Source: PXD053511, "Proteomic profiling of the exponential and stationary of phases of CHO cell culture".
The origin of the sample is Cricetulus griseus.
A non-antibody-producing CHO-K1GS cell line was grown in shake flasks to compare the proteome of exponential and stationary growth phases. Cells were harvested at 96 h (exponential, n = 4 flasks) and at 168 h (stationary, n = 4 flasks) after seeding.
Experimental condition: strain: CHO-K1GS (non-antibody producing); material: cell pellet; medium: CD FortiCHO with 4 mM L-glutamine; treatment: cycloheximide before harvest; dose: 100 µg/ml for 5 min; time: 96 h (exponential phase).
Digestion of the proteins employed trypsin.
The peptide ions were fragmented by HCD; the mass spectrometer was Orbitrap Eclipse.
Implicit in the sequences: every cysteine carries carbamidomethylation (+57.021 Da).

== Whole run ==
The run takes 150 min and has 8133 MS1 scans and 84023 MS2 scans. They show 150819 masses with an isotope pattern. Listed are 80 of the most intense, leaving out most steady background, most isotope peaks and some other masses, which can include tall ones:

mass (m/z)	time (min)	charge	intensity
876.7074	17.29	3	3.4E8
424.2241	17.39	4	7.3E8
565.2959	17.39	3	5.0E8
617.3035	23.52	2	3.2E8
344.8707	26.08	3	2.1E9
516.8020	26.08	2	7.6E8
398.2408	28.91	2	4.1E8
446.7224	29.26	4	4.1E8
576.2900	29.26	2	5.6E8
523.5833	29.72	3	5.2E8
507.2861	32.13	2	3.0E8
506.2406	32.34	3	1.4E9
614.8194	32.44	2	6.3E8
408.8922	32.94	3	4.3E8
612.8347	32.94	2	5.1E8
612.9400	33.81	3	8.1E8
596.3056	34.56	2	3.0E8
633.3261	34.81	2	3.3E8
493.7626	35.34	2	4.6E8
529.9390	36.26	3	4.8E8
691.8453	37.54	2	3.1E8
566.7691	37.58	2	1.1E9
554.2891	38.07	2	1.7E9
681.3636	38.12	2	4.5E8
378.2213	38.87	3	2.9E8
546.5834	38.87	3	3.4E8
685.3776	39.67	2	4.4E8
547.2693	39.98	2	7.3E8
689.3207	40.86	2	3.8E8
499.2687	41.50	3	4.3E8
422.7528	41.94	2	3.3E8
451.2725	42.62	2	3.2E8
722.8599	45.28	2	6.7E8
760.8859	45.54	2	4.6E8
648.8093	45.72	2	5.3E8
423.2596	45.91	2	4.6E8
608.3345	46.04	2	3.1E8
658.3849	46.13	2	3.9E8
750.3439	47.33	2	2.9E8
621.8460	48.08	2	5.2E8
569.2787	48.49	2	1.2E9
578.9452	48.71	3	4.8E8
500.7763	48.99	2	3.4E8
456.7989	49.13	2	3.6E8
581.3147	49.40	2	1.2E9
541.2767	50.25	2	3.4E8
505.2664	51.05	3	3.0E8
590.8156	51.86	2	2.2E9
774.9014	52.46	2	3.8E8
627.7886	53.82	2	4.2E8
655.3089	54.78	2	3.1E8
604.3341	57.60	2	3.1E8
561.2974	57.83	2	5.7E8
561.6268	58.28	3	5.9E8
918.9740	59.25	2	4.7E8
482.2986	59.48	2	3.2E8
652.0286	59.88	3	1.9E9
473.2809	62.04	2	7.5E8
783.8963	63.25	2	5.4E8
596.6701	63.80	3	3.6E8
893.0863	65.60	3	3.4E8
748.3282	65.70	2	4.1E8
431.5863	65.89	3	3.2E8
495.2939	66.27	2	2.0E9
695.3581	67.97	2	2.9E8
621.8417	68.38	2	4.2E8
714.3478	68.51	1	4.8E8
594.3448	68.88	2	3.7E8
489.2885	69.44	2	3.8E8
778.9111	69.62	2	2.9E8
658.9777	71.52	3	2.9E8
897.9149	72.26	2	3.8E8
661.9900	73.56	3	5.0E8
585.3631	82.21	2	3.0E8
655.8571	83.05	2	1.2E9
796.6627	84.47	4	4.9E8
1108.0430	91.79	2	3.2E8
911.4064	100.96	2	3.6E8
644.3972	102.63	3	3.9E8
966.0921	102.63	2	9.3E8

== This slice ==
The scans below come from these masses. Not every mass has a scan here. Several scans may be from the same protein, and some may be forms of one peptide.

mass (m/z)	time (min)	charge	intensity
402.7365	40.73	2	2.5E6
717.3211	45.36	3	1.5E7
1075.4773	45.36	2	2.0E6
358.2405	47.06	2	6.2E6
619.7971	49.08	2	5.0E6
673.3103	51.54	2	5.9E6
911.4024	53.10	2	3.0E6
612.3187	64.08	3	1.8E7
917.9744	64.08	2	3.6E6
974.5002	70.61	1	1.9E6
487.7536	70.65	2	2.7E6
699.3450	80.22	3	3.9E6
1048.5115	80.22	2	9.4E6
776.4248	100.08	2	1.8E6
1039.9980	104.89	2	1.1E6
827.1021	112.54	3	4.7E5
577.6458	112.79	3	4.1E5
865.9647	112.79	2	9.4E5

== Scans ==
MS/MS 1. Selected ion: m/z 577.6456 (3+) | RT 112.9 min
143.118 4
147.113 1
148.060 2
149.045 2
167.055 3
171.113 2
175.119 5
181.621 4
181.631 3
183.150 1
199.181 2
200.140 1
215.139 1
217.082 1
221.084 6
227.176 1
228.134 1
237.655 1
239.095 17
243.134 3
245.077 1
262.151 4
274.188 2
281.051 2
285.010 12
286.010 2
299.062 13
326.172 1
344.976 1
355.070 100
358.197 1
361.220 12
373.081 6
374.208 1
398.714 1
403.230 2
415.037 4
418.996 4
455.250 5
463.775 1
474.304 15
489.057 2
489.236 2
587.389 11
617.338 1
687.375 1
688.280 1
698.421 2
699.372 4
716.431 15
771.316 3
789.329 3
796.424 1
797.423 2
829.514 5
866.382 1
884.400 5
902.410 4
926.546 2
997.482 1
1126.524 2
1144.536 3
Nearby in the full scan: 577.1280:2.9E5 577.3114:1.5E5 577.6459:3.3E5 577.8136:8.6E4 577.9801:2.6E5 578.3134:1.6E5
Candidate: GLGTDEDTLIEILVSR (confidence 0.99)
Peaks accounted for: 716.431 y6, 474.304 y4, 361.220 y3, 587.389 y5, 829.514 y7, 884.400 b9-H2O, 175.119 y1, 902.410 b9, 143.118 a2, 262.151 y2, 1144.536 b11, 789.329 b8, 771.316 b8-H2O, 171.113 b2, 1126.524 b11-H2O, 698.421 y6-H2O, 997.482 b10-H2O, 237.655 y4²⁺, 688.280 b7, 200.140 a3, 228.134 b3

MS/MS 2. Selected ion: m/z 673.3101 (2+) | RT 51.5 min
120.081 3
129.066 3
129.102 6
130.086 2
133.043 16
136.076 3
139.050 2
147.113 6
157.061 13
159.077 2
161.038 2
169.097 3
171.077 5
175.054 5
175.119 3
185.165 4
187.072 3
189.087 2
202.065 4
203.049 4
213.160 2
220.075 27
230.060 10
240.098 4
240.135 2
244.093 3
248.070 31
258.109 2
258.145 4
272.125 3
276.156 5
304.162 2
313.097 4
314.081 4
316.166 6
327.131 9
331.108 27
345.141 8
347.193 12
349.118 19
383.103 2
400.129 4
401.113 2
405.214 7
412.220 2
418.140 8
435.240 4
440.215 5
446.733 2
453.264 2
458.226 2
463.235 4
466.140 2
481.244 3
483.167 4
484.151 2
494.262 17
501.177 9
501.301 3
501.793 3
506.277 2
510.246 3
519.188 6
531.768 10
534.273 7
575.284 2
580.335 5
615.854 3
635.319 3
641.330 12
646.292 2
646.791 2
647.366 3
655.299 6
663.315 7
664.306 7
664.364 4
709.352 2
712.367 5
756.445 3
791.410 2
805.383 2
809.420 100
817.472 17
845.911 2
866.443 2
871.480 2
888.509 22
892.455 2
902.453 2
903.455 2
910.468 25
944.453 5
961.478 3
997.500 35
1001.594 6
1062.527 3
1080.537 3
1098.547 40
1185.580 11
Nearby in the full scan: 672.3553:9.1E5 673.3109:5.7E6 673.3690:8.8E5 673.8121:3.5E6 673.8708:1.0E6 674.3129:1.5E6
Candidate: CSTSTPAFFAEK (confidence 0.99)
Peaks accounted for: 809.420 y7, 1098.547 y10, 997.500 y9, 248.070 b2, 331.108 b3-H2O, 220.075 a2, 910.468 y8, 349.118 b3, 494.262 y4, 133.043 a1, 347.193 y3, 641.330 y5, 1185.580 y11, 230.060 b2-H2O, 418.140 b4-H2O, 663.315 int. PAFFAE, 405.214 y7²⁺, 664.306 precursor-H2O²⁺, 534.273 int. PAFFA, 147.113 y1, 129.102 y1-H2O, 519.188 b5-H2O, 316.166 int. PAF, 171.077 int. ST-H2O, 712.367 y6, 276.156 y2, 463.235 int. PAFF, 258.145 y2-H2O, 120.081 F immonium, 1080.537 y10-H2O, 169.097 int. PA, 446.733 y8-H2O²⁺, 791.410 y7-H2O, 189.087 int. ST, 130.086 y1-NH3, 892.455 y8-H2O

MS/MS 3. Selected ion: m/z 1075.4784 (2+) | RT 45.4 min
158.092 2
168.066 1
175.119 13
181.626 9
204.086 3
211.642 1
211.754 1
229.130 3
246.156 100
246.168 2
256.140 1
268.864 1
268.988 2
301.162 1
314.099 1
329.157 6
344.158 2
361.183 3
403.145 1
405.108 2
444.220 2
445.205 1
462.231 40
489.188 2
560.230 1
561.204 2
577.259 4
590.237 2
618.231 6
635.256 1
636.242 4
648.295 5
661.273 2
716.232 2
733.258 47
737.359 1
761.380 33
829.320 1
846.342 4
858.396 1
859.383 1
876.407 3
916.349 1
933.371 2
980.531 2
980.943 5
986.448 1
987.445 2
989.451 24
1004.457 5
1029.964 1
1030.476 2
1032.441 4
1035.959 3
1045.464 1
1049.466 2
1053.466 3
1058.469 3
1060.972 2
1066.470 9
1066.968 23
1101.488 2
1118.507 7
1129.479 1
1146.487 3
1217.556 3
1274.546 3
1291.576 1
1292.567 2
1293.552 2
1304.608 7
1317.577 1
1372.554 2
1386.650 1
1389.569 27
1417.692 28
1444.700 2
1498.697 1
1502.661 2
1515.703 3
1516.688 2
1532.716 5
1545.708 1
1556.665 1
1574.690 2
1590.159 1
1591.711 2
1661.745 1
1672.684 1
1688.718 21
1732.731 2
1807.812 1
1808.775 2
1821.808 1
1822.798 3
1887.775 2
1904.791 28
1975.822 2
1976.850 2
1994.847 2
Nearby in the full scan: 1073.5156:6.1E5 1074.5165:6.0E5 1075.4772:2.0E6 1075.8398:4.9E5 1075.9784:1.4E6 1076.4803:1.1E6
Candidate: GDRCEDLSVNQDLADTDAR (confidence 0.99)
Peaks accounted for: 246.156 y2, 733.258 b6, 462.231 y4, 761.380 y7, 1417.692 y13, 1904.791 b17, 1389.569 b12, 989.451 y17²⁺, 1066.968 precursor-NH3²⁺, 1688.718 b15, 175.119 y1, 1066.470 precursor-H2O²⁺, 1118.507 y10, 1304.608 y12, 329.157 b3, 618.231 b5, 1532.716 y14, 1004.457 y9, 980.943 y17-NH3²⁺, 648.295 y6, 577.259 y5, 846.342 b7, 1032.441 b9, 361.183 y3, 1146.487 b10, 876.407 y8, 229.130 y2-NH3, 1274.546 b11, 1515.703 y14-NH3, 933.371 b8, 158.092 y1-NH3, 1101.488 y10-NH3, 590.237 a5, 344.158 y3-NH3, 1372.554 b12-NH3, 444.220 y4-H2O, 716.232 b6-NH3, 405.108 int. CED, 1887.775 b17-NH3, 1975.822 b18, 987.445 y9-NH3, 489.188 b4, 1502.661 b13, 1821.808 y16, 445.205 y4-NH3, 916.349 b8-NH3, 1556.665 b14-NH3, 829.320 b7-NH3, 403.145 int. ADTD, 858.396 y8-H2O, 859.383 y8-NH3, 301.162 a3, 986.448 y9-H2O, 560.230 y5-NH3

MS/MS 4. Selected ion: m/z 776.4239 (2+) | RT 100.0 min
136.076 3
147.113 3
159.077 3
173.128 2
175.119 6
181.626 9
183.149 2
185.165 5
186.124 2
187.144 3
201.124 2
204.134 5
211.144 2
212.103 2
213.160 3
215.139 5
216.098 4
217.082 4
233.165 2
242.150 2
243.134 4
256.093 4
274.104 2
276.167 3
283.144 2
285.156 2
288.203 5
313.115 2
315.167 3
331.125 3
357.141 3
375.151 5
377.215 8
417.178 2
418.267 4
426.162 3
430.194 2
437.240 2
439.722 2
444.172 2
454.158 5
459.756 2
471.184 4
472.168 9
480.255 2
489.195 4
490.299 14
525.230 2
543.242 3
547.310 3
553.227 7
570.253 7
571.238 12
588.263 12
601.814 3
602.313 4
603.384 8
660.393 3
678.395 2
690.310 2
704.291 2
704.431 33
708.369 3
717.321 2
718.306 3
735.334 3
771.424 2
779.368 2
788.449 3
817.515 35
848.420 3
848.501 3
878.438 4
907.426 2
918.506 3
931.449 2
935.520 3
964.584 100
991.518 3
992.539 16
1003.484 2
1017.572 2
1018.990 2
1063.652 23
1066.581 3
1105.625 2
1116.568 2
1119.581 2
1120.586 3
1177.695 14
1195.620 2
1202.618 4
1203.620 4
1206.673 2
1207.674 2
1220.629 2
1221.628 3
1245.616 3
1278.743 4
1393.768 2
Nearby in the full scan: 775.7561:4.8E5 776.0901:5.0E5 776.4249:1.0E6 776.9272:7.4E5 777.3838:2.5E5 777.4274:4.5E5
Candidate: GTDTNVFITILTTR (confidence 0.99)
Peaks accounted for: 964.584 y8, 817.515 y7, 704.431 y6, 1063.652 y9, 1177.695 y10, 490.299 y4, 588.263 b6, 571.238 b6-NH3, 472.168 b5-NH3, 377.215 y3, 603.384 y5, 570.253 b6-H2O, 175.119 y1, 375.151 b4, 215.139 int. IT, 471.184 b5-H2O, 256.093 b3-H2O, 216.098 int. TN, 217.082 int. TD, 489.195 b5, 1278.743 y11, 718.306 b7-NH3, 357.141 b4-H2O, 848.420 b8, 276.167 y2, 315.167 int. TNV, 159.077 b2, 331.125 int. DTN, 735.334 b7, 187.144 int. IT-CO, 313.115 int. DTN-H2O, 274.104 b3, 717.321 b7-H2O, 1393.768 y12, 430.194 int. DTNV, 931.449 b9-H2O

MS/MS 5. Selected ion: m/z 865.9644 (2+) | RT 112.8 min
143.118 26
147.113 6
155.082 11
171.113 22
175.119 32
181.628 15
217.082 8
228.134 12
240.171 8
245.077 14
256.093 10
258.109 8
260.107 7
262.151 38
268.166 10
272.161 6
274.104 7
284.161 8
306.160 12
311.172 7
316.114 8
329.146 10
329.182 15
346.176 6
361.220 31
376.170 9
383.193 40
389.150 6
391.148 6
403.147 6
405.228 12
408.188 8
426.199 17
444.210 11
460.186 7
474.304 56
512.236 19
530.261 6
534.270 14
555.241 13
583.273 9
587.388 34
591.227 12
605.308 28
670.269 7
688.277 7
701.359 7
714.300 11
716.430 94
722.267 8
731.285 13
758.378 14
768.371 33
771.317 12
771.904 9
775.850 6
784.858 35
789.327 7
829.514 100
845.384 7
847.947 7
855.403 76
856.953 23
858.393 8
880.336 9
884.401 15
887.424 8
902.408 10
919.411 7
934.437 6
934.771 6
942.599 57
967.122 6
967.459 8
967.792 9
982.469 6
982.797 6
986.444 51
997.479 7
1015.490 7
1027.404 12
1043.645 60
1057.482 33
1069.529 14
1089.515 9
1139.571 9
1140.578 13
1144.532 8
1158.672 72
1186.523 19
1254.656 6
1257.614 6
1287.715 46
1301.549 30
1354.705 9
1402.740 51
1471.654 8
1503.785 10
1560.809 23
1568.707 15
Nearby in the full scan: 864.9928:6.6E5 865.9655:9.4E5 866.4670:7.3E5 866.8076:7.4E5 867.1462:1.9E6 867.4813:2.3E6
The same neutral mass as scan 1, in a different charge state and at about the same time. Shared peaks include scan 1's b11, y1, y2, y3, y4, y5, y6 and y7.
Candidate: GLGTDEDTLIEILVSR (confidence 0.99)
Peaks accounted for: 829.514 y7, 716.430 y6, 1158.672 y10, 1043.645 y9, 942.599 y8, 474.304 y4, 1402.740 y12, 1287.715 y11, 262.151 y2, 587.388 y5, 175.119 y1, 361.220 y3, 143.118 a2, 1560.809 y14, 856.953 precursor-H2O²⁺, 171.113 b2, 426.199 b5-H2O, 884.401 b9-H2O, 329.182 b4, 245.077 int. DE, 555.241 b6-H2O, 228.134 b3, 771.317 b8-H2O, 444.210 b5, 902.408 b9, 256.093 int. GTD-H2O, 1503.785 y13, 771.904 y14-H2O²⁺, 217.082 int. TD, 1144.532 b11, 670.269 b7-H2O, 997.479 b10-H2O, 311.172 b4-H2O, 1015.490 b10, 789.327 b8, 688.277 b7, 274.104 int. GTD, 272.161 int. LGT, 1257.614 b12, 403.147 int. GTDE
Likely also present: MMQEAMSAFPGIDEAMSYAEVMR, 3+, precursor 865.71. Ions: 306.160 y2, 391.148 b3, 405.228 y3, 534.270 y4, 591.227 b5, 605.308 y5, 722.267 b6, 768.371 y6, 855.403 y7, 880.336 b8, 986.444 y8, 1027.404 b9, 1057.482 y9, 1186.523 y10, 1301.549 y11, 1471.654 y13, 1568.707 y14

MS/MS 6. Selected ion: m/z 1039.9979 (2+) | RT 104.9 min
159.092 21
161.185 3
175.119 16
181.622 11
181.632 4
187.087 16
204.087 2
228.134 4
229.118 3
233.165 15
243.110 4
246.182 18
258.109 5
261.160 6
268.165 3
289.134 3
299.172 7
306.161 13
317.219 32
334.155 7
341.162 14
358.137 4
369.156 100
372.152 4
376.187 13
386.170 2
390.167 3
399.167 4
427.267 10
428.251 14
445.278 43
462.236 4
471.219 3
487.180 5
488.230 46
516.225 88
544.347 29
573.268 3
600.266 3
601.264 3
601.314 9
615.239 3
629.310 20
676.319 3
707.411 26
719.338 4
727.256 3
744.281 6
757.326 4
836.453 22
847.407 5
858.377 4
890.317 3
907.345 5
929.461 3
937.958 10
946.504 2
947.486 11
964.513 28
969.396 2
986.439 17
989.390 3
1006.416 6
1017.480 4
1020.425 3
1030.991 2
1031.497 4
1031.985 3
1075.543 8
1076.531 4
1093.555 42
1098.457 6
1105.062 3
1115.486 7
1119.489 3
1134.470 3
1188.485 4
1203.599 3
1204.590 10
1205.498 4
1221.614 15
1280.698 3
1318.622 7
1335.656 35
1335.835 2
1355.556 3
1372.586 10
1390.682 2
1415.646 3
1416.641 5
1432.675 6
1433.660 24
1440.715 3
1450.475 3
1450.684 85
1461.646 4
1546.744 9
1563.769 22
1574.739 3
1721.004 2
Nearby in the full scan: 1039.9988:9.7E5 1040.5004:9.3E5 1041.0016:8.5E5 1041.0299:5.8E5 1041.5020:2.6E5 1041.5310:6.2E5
Candidate: (-17.03)-QAWFIDNQEQEYVQAVK (confidence 0.99)
Peaks accounted for: 369.156 b3, 516.225 b4, 1450.684 y12, 488.230 a4, 445.278 y4, 1093.555 y9, 1335.656 y11, 317.219 y3, 544.347 y5, 964.513 y8, 707.411 y6, 1433.660 y12-NH3, 1563.769 y13, 836.453 y7, 159.092 W immonium, 629.310 b5, 246.182 y2, 986.439 b8, 1221.614 y10, 233.165 int. FI-CO, 341.162 a3, 428.251 y4-NH3, 306.161 int. WF-CO, 376.187 int. FID, 947.486 y8-NH3, 1372.586 b11, 1204.590 y10-NH3, 427.267 y4-H2O, 1546.744 y13-NH3, 601.314 a5, 1075.543 y9-H2O, 1318.622 y11-NH3, 334.155 int. WF, 299.172 int. VQA, 1115.486 b9, 1098.457 b9-NH3, 1432.675 y12-H2O, 261.160 int. FI, 487.180 int. DNQE, 258.109 int. QE, 847.407 y14-NH3²⁺, 228.134 int. VQ, 243.110 int. NQ, 1031.497 precursor-H2O²⁺ iso1, 462.236 int. YVQA, 358.137 int. DNQ, 372.152 int. NQE, 858.377 b7, 1076.531 y9-NH3, 229.118 int. ID, 1355.556 b11-NH3, 471.219 int. IDNQ, 1203.599 y10-H2O, 1030.991 precursor-H2O²⁺, 946.504 y8-H2O, 386.170 int. QEQ

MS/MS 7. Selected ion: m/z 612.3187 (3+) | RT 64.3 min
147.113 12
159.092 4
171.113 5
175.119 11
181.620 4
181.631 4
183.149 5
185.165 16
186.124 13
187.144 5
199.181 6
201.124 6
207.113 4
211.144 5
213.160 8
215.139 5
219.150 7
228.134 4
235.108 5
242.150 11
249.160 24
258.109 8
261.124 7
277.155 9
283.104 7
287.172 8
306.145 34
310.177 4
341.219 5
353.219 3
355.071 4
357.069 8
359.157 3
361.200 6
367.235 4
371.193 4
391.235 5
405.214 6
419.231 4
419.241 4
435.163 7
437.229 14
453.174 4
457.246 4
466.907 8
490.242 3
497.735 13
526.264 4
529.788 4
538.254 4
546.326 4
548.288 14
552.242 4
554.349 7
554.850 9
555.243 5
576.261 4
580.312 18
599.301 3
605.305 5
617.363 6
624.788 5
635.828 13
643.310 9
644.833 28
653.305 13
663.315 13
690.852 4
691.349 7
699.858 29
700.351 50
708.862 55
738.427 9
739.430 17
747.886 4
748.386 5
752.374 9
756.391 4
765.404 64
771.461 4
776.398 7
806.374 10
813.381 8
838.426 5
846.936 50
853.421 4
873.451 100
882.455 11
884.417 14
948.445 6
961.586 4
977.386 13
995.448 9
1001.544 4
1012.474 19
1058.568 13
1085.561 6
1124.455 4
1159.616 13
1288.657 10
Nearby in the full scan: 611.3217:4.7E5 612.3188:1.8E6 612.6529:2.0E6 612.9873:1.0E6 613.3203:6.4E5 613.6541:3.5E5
Candidate: AAYLQETGKPLDEMLR (confidence 0.99)
Peaks accounted for: 873.451 y7, 765.404 y13²⁺, 846.936 y14²⁺, 306.145 b3, 644.833 y11²⁺, 249.160 int. YL-CO, 580.312 y10²⁺, 548.288 y4, 437.229 y7²⁺, 1058.568 y9, 186.124 int. GK, 1159.616 y10, 663.315 y5, 882.455 y15²⁺, 242.150 int. LQ, 175.119 y1, 1288.657 y11, 277.155 int. YL, 287.172 int. TGK, 258.109 int. QE, 776.398 y6, 405.214 int. YLQ, 183.149 int. PL-CO, 838.426 y14-NH3²⁺, 235.108 int. AY, 391.235 a4, 211.144 int. PL, 207.113 int. AY-CO, 1001.544 y8, 529.788 y9²⁺, 419.231 b4, 419.241 y3, 371.193 int. LQE, 359.157 int. QET

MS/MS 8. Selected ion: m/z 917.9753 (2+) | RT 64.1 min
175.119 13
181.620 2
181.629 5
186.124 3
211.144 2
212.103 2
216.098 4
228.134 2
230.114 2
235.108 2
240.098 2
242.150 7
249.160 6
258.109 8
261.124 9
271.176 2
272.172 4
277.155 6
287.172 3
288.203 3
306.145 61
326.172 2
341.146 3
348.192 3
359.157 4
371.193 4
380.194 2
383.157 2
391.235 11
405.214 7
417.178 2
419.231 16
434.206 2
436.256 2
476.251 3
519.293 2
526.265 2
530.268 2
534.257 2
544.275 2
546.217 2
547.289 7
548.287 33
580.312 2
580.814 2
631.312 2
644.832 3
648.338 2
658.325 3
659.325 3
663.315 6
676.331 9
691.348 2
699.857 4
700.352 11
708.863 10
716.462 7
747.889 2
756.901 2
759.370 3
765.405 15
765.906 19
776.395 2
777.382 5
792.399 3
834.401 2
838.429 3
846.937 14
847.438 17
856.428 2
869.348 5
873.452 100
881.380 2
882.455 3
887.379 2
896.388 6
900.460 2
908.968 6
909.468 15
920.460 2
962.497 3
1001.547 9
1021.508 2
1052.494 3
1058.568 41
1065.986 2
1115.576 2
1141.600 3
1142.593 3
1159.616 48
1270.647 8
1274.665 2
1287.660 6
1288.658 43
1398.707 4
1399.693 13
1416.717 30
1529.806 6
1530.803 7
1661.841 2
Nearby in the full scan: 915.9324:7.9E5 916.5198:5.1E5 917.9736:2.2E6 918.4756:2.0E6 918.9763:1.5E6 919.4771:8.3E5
Same neutral mass as scan 7, in a different charge state and at about the same time. Shared peaks include scan 7's y9, y10, y10²⁺, y11, y11²⁺, y13²⁺, y14²⁺ and y15²⁺.
Candidate: AAYLQETGKPLDEMLR (confidence 0.99)
Peaks accounted for: 873.452 y7, 306.145 b3, 1159.616 y10, 1288.658 y11, 1058.568 y9, 548.287 y4, 765.906 y13²⁺ iso1, 847.438 y14²⁺ iso1, 419.231 b4, 765.405 y13²⁺, 909.468 precursor-NH3²⁺, 846.937 y14²⁺, 175.119 y1, 391.235 a4, 1001.547 y8, 676.331 b6, 258.109 int. QE, 242.150 int. LQ, 547.289 b5, 405.214 int. YLQ, 1530.803 y13 iso1, 1287.660 b12, 1529.806 y13, 663.315 y5, 277.155 int. YL, 249.160 int. YL-CO, 908.968 precursor-H2O²⁺, 777.382 b7, 699.857 b13-H2O²⁺, 371.193 int. LQE, 359.157 int. QET, 186.124 int. GK, 476.251 int. AYLQ, 759.370 b7-H2O, 838.429 y14-NH3²⁺, 658.325 b6-H2O, 962.497 b9, 1142.593 y10-NH3, 882.455 y15²⁺, 348.192 int. AYL, 644.832 y11²⁺, 1141.600 y10-H2O, 287.172 int. TGK, 288.203 y2, 341.146 int. QET-H2O, 776.395 y6, 834.401 b8, 519.293 a5, 856.428 y7-NH3, 211.144 int. PL, 326.172 int. PLD, 648.338 a6, 534.257 int. YLQE, 580.814 y10²⁺ iso1, 235.108 int. AY, 271.176 y2-NH3, 580.312 y10²⁺, 230.114 int. QE-CO, 240.098 int. QE-H2O

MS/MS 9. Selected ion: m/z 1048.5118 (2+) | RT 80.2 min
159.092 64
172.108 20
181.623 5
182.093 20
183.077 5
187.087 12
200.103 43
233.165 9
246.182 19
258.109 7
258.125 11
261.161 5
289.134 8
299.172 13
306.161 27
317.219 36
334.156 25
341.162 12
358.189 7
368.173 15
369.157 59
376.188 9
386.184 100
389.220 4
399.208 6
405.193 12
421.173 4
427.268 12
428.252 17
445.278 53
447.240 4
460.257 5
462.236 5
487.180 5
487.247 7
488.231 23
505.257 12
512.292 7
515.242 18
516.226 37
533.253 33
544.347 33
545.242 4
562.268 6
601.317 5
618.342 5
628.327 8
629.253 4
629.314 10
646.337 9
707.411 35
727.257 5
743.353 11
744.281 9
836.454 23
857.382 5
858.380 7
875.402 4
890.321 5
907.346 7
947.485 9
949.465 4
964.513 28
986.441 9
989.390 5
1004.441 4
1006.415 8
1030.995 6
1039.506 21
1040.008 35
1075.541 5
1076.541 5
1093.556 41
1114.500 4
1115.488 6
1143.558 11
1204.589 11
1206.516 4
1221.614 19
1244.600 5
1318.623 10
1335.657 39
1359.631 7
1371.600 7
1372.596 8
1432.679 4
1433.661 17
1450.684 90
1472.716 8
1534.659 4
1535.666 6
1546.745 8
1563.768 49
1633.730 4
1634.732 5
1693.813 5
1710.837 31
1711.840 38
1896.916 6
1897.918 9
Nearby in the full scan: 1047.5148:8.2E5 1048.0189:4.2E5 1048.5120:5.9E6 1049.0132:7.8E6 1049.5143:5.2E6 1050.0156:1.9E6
Against scan 6, the neutral mass is about 17.03 Da heavier. Shared peaks include scan 6's y6, y7, y8, y9, y10, y11, y12 and y13. Moved by the same mass: that scan's b3 to 386.184, b4 to 533.253, b5 to 646.337, b7 to 875.402.
Candidate: QAWFIDNQEQEYVQAVK (confidence 0.99)
Peaks accounted for: 386.184 b3, 1450.684 y12, 159.092 W immonium, 369.157 b3-NH3, 445.278 y4, 1563.768 y13, 200.103 b2, 1093.556 y9, 1335.657 y11, 1711.840 y14 iso1, 516.226 b4-NH3, 317.219 y3, 707.411 y6, 1040.008 precursor-H2O²⁺ iso1, 533.253 b4, 544.347 y5, 1710.837 y14, 964.513 y8, 306.161 int. WF-CO, 334.156 int. WF, 836.454 y7, 1039.506 precursor-H2O²⁺, 182.093 b2-H2O, 172.108 a2, 1221.614 y10, 246.182 y2, 515.242 b4-H2O, 1433.661 y12-NH3, 428.252 y4-NH3, 368.173 b3-H2O, 299.172 int. VQA, 427.268 y4-H2O, 505.257 a4, 405.193 int. AWF, 1204.589 y10-NH3, 258.125 int. AW, 743.353 b6-H2O, 629.314 b5-NH3, 1318.623 y11-NH3, 646.337 b5, 1897.918 y15 iso1, 986.441 b8-NH3, 947.485 y8-NH3, 233.165 int. FI-CO, 376.188 int. FID, 1372.596 b11-NH3, 1546.745 y13-NH3, 628.327 b5-H2O, 858.380 b7-NH3, 358.189 a3, 258.109 int. QE, 1371.600 b11-H2O, 1115.488 b9-NH3, 1896.916 y15, 1535.666 b12-H2O iso1, 562.268 int. WFID, 261.161 int. FI, 618.342 a5, 462.236 int. YVQA, 1076.541 y9-H2O iso1, 487.180 int. DNQE, 1075.541 y9-H2O, 1634.732 b13-H2O iso1, 183.077 b2-NH3, 1693.813 y14-NH3, 447.240 int. WFI, 1534.659 b12-H2O, 1432.679 y12-H2O, 421.173 int. QEY, 1633.730 b13-H2O, 875.402 b7, 1114.500 b9-H2O

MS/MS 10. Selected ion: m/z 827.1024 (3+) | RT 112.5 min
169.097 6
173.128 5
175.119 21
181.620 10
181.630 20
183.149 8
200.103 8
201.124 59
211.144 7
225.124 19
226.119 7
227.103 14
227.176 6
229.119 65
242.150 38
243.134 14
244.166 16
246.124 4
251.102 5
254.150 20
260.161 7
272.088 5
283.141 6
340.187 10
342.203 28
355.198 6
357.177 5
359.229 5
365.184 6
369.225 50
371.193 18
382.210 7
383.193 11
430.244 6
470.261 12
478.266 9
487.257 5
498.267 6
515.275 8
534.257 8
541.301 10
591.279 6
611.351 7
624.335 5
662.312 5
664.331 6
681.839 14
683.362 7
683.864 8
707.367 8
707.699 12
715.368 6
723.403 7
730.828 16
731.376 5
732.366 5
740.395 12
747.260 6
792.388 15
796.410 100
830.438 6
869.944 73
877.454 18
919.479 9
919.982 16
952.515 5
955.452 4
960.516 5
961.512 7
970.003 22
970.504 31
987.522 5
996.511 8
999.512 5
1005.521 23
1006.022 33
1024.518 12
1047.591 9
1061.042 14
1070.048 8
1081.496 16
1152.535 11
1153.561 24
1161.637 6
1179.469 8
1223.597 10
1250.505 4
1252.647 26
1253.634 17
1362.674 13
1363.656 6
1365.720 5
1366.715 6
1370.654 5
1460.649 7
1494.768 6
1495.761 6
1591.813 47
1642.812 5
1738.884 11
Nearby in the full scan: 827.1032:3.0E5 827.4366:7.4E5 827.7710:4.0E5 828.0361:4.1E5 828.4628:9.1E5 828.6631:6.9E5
Candidate: DLLQATVFPEIVEFHELEPPR (confidence 0.99)
Peaks accounted for: 796.410 y13²⁺, 869.944 y14²⁺, 229.119 b2, 201.124 a2, 369.225 y3, 1591.813 y13, 242.150 int. LQ, 1006.022 y17²⁺ iso1, 970.504 y16²⁺ iso1, 342.203 b3, 1153.561 y9, 1005.521 y17²⁺, 970.003 y16²⁺, 175.119 y1, 225.124 int. EI-H2O, 877.454 y7, 919.982 y15²⁺ iso1, 1061.042 y18-NH3²⁺, 243.134 int. EI, 227.103 int. PE, 470.261 b4, 1024.518 y8, 740.395 y6, 1738.884 y14, 340.187 int. PEI, 541.301 b5, 919.479 y15²⁺, 200.103 int. QA, 683.864 y11²⁺ iso1, 996.511 y17-H2O²⁺, 683.362 y11²⁺, 611.351 y5, 723.403 b7-H2O, 1495.761 y12 iso1, 1494.768 y12, 715.368 int. PEIVEF, 1366.715 y11 iso1, 498.267 y4, 227.176 int. LL, 624.335 b6-H2O, 487.257 int. FPEI, 1365.720 y11

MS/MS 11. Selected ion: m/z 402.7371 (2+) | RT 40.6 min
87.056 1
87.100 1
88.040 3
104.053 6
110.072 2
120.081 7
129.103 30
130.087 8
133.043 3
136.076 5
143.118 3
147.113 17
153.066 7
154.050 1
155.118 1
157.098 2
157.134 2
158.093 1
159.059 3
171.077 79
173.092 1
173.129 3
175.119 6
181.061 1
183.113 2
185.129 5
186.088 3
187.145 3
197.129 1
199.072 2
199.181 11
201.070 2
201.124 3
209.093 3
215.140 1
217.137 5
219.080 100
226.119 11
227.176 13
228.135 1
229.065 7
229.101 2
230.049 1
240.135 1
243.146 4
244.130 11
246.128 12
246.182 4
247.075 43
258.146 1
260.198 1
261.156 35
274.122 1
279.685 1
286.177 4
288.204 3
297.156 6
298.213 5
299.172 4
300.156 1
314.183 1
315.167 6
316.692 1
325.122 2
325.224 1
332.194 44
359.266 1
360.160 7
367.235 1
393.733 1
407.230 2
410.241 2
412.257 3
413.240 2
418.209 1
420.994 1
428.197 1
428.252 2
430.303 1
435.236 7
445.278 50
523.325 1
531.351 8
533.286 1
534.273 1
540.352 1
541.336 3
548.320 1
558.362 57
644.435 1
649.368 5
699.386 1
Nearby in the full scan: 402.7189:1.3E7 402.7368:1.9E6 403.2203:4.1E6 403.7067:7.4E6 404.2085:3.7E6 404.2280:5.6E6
Candidate: CLTALVK (confidence 0.90)
Peaks accounted for: 129.103 y1-H2O, 147.113 y1, 246.128 a2, 531.351 y5, 130.087 y1-NH3, 246.182 y2, 133.043 a1, 430.303 y4, 359.266 y3, 644.435 y6, 393.733 precursor-H2O²⁺, 428.197 b4-H2O, 274.122 b2
Likely also present: DMLLANK, 2+, precursor 402.72. Ions: 247.075 b2, 261.156 y2, 332.194 y3, 360.160 b3, 445.278 y4, 558.362 y5

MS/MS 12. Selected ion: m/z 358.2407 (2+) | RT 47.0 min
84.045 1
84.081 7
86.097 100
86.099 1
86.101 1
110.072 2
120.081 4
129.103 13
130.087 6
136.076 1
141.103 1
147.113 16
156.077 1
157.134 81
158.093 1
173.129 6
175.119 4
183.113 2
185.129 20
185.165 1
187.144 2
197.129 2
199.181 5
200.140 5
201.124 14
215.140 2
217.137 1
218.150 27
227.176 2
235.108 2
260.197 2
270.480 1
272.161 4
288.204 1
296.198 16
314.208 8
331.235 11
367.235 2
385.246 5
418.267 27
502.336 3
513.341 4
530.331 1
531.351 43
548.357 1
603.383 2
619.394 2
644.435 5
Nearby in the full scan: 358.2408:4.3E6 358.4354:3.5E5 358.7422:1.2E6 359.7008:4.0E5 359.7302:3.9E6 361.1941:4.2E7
Candidate: ALLSLAK (confidence 0.99)
Peaks accounted for: 86.097 L/I immonium, 157.134 a2, 531.351 y5, 218.150 y2, 418.267 y4, 185.129 b2, 147.113 y1, 201.124 y2-NH3, 129.103 y1-H2O, 331.235 y3, 314.208 y3-NH3, 84.081 K-NH3 immonium, 130.087 y1-NH3, 199.181 int. LL-CO, 200.140 y2-H2O, 385.246 b4, 644.435 y6, 272.161 int. SLA, 513.341 y5-H2O, 227.176 int. LL, 367.235 b4-H2O

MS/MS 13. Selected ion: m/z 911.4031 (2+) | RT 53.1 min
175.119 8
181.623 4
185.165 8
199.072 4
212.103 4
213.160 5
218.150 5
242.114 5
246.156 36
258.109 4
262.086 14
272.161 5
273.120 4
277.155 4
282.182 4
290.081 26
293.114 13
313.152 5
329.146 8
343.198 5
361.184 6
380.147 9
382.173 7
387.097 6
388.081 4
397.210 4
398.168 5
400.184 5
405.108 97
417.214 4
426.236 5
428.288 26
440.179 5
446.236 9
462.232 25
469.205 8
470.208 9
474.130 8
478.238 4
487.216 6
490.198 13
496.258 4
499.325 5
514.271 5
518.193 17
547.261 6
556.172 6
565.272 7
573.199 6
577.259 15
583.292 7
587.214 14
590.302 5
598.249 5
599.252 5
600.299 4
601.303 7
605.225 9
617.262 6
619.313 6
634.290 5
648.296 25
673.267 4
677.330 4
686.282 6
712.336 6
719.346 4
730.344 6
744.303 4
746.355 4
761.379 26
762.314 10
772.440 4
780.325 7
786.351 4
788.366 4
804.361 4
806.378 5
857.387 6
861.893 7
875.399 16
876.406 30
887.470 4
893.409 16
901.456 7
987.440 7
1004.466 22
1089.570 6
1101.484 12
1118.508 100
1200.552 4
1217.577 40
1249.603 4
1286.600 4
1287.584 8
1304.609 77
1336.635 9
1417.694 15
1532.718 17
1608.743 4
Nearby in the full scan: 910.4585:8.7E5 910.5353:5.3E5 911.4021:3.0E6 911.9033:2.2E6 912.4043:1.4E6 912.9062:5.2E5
Against scan 3, this peptide measures about 328.15 Da lighter. Recurring here: that scan's y6, y7, y8, y9, y10, y12, y13 and y14. Moved by the same mass: scan 3's b5 to 290.081 (b2 here), b6 to 405.108 (b3 here), b7 to 518.193 (b4 here), b8 to 605.225 (b5 here).
Candidate: CEDLSVNQDLADTDAR (confidence 0.99)
Peaks accounted for: 1118.508 y10, 405.108 b3, 1304.609 y12, 1217.577 y11, 246.156 y2, 876.406 y8, 290.081 b2, 761.379 y7, 648.296 y6, 462.232 y4, 1004.466 y9, 1532.718 y14, 518.193 b4, 1417.694 y13, 577.259 y5, 262.086 a2, 587.214 b5-H2O, 490.198 a4, 1101.484 y10-NH3, 605.225 b5, 1287.584 y12-NH3, 175.119 y1, 987.440 y9-NH3, 686.282 b6-H2O, 387.097 b3-H2O, 361.184 y3, 1200.552 y11-NH3, 1286.600 y12-H2O
Likely also present: IVSNASCTTDCLAPLAK, 2+, precursor 910.95. Ions: 213.160 b2, 218.150 y2, 428.288 y4, 499.325 y5, 772.440 y7, 887.470 y8, 1089.570 y10, 1608.743 y15

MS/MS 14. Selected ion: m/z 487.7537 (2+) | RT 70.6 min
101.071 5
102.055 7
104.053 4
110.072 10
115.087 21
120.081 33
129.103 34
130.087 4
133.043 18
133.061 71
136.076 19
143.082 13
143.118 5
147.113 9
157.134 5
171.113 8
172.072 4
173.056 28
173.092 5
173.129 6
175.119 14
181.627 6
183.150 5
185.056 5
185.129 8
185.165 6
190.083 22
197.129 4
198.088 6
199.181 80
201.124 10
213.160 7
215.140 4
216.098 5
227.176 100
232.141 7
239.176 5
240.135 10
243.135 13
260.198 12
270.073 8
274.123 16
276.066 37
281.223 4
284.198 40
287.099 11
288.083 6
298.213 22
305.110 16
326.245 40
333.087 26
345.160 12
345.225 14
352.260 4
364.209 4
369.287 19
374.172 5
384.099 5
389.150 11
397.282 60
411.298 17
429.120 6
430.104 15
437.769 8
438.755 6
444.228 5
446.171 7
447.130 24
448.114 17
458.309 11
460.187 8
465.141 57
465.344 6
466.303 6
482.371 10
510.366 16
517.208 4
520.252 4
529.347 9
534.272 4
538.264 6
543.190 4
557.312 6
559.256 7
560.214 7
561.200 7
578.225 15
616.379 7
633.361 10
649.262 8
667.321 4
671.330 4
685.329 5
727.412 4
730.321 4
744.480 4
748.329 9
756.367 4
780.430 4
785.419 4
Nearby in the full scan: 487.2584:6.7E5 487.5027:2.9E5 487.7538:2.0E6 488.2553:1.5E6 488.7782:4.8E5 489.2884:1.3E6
Candidate: ILVALCDGN (confidence 0.99)
Peaks accounted for: 227.176 b2, 199.181 a2, 133.061 y1, 397.282 b4, 465.141 y4, 326.245 b3, 284.198 int. LVA, 276.066 int. CD, 173.056 y2-NH3, 333.087 int. CDG, 447.130 y4-H2O, 190.083 y2, 369.287 a4, 133.043 C(cam) immonium, 448.114 y4-NH3, 274.123 int. LC, 510.366 b5, 305.110 y3, 578.225 y5, 345.160 int. ALC, 287.099 y3-H2O, 389.150 int. LCD, 482.371 a5, 748.329 y7, 171.113 int. VA, 649.262 y6, 185.129 int. AL, 460.187 int. ALCD, 446.171 int. LCDG, 560.214 y5-H2O, 213.160 int. LV, 561.200 y5-NH3, 288.083 y3-NH3, 185.165 int. LV-CO, 157.134 int. AL-CO, 143.118 int. VA-CO, 444.228 int. VALC, 730.321 y7-H2O, 785.419 b7, 172.072 y2-H2O

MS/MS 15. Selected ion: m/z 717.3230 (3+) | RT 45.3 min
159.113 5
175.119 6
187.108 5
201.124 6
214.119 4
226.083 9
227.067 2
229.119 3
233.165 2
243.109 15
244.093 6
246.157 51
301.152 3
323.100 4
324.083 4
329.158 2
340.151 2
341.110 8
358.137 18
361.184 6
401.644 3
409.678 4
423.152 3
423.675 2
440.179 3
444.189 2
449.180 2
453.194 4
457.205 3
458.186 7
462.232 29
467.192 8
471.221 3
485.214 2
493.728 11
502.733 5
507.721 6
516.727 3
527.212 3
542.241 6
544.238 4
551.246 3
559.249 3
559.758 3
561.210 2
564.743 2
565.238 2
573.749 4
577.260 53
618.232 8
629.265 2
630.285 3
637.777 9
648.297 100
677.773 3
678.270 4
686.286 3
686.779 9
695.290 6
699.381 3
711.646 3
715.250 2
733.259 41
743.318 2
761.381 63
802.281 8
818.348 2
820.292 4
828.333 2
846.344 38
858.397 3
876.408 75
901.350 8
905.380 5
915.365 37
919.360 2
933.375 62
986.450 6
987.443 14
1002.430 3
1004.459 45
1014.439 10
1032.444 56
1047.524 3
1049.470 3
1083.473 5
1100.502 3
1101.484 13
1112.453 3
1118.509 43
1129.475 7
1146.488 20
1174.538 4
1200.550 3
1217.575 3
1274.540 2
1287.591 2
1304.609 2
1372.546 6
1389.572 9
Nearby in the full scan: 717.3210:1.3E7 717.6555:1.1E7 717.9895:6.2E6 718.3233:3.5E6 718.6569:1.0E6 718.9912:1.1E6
Same neutral mass as scan 3, in a different charge state and at about the same time. Recurring here: that scan's y4, y5, y6, y7, y8, y9, y10 and y12.
Candidate: GDRCEDLSVNQDLADTDAR (confidence 0.99)
Peaks accounted for: 648.297 y6, 876.408 y8, 761.381 y7, 933.375 b8, 1032.444 b9, 577.260 y5, 246.157 y2, 1004.459 y9, 1118.509 y10, 733.259 b6, 846.344 b7, 915.365 b8-H2O, 462.232 y4, 1146.488 b10, 358.137 int. NQD, 243.109 int. NQ, 987.443 y9-NH3, 1101.484 y10-NH3, 493.728 y9-H2O²⁺, 1014.439 b9-H2O, 637.777 b11²⁺, 686.779 b12-NH3²⁺, 1389.572 b12, 467.192 b8²⁺, 618.232 b5, 458.186 b8-H2O²⁺, 175.119 y1, 244.093 int. QD, 201.124 int. LS, 695.290 b12²⁺, 507.721 b9-H2O²⁺, 986.450 y9-H2O, 361.184 y3, 1372.546 b12-NH3, 159.113 int. SV-CO, 187.108 int. SV, 905.380 a8, 502.733 y9²⁺, 214.119 int. VN, 573.749 b10²⁺, 630.285 y6-H2O, 516.727 b9²⁺, 858.397 y8-H2O, 559.758 y10²⁺, 229.119 int. DL, 1217.575 y11, 301.152 int. SVN, 457.205 int. VNQD, 711.646 precursor-NH3³⁺, 471.221 int. NQDL, 1100.502 y10-H2O, 1200.550 y11-NH3, 559.249 y5-H2O, 686.286 b12-H2O²⁺, 551.246 y10-NH3²⁺, 1304.609 y12, 629.265 b11-NH3²⁺, 423.675 b7²⁺, 329.158 b3, 565.238 b10-NH3²⁺, 828.333 b7-H2O, 564.743 b10-H2O²⁺, 1274.540 b11, 715.250 b6-H2O, 743.318 b13-NH3²⁺, 818.348 a7, 561.210 int. DRCE, 1287.591 y12-NH3

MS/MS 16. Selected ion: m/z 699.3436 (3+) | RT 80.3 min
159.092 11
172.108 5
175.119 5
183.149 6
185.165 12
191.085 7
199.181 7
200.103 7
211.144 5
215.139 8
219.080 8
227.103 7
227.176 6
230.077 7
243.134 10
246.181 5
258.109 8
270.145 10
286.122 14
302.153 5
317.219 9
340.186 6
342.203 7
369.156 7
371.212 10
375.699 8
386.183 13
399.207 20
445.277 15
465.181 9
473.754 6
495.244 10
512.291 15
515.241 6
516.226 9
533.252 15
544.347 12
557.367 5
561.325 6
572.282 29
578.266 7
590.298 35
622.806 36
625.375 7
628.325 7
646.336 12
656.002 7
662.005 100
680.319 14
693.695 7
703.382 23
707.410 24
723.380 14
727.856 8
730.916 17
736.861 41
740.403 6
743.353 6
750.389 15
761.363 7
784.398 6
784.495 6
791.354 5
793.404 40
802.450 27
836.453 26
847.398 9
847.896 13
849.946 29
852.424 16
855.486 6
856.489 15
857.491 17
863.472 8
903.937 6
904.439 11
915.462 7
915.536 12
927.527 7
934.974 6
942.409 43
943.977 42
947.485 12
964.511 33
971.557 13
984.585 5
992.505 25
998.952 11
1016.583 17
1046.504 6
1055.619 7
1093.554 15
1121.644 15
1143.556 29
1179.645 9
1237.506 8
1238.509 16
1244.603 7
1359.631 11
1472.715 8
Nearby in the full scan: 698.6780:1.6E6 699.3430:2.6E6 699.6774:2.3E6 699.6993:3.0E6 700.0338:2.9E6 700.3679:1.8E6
The same neutral mass as scan 9, at another charge and at about the same time. Recurring here: scan 9's y2, y3, y4, y5, y6, y7, y8 and y9.
Candidate: QAWFIDNQEQEYVQAVK (confidence 0.99)
Peaks accounted for: 964.511 y8, 836.453 y7, 707.410 y6, 1093.554 y9, 445.277 y4, 533.252 b4, 386.183 b3, 947.485 y8-NH3, 544.347 y5, 646.336 b5, 159.092 W immonium, 317.219 y3, 516.226 b4-NH3, 761.363 b6, 628.325 b5-H2O, 369.156 b3-NH3, 200.103 b2, 473.754 y8-H2O²⁺, 743.353 b6-H2O, 515.241 b4-H2O, 172.108 a2, 246.181 y2
Likely also present: IPGMLIIDTPGHESFSNLR, 3+, precursor 699.70. Ions: 175.119 y1, 211.144 b2, 399.207 b4, 512.291 b5, 625.375 b6, 723.380 y6, 852.424 y7, 1046.504 y9, 1143.556 y10, 1244.603 y11, 1359.631 y12, 1472.715 y13

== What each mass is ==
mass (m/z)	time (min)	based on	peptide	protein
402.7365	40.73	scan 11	CLTALVK	Anxa1
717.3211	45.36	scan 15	GDRCEDLSVNQDLADTDAR	Anxa1
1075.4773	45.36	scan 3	GDRCEDLSVNQDLADTDAR	Anxa1
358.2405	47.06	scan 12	ALLSLAK	Anxa1
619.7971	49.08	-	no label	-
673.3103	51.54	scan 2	CSTSTPAFFAEK	Anxa1
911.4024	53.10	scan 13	CEDLSVNQDLADTDAR	Anxa1
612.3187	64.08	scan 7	AAYLQETGKPLDEMLR	Anxa1
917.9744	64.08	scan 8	AAYLQETGKPLDEMLR	Anxa1
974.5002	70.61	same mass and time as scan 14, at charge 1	ILVALCDGN	Anxa1
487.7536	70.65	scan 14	ILVALCDGN	Anxa1
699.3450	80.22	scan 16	QAWFIDNQEQEYVQAVK	Anxa1
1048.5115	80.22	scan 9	QAWFIDNQEQEYVQAVK	Anxa1
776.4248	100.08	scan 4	GTDTNVFITILTTR	Anxa1
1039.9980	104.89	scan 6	(-17.03)-QAWFIDNQEQEYVQAVK	Anxa1
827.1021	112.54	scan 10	DLLQATVFPEIVEFHELEPPR	Bridge-like lipid transfer protein family member 2 (A0A8C2LIJ5)
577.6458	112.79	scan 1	GLGTDEDTLIEILVSR	Anxa1
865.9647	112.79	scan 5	GLGTDEDTLIEILVSR	Anxa1

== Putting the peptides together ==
- Scans 1, 2, 3, 4, 5, 6, 7, 8, 9, 11, 12, 13, 14, 15 and 16: 10 peptides of Annexin (Anxa1, G3I5L3). These scans cover residues 10-26, 82-97, 129-144, 179-204, 215-228, 263-281 and 338-346 of its 346 residues.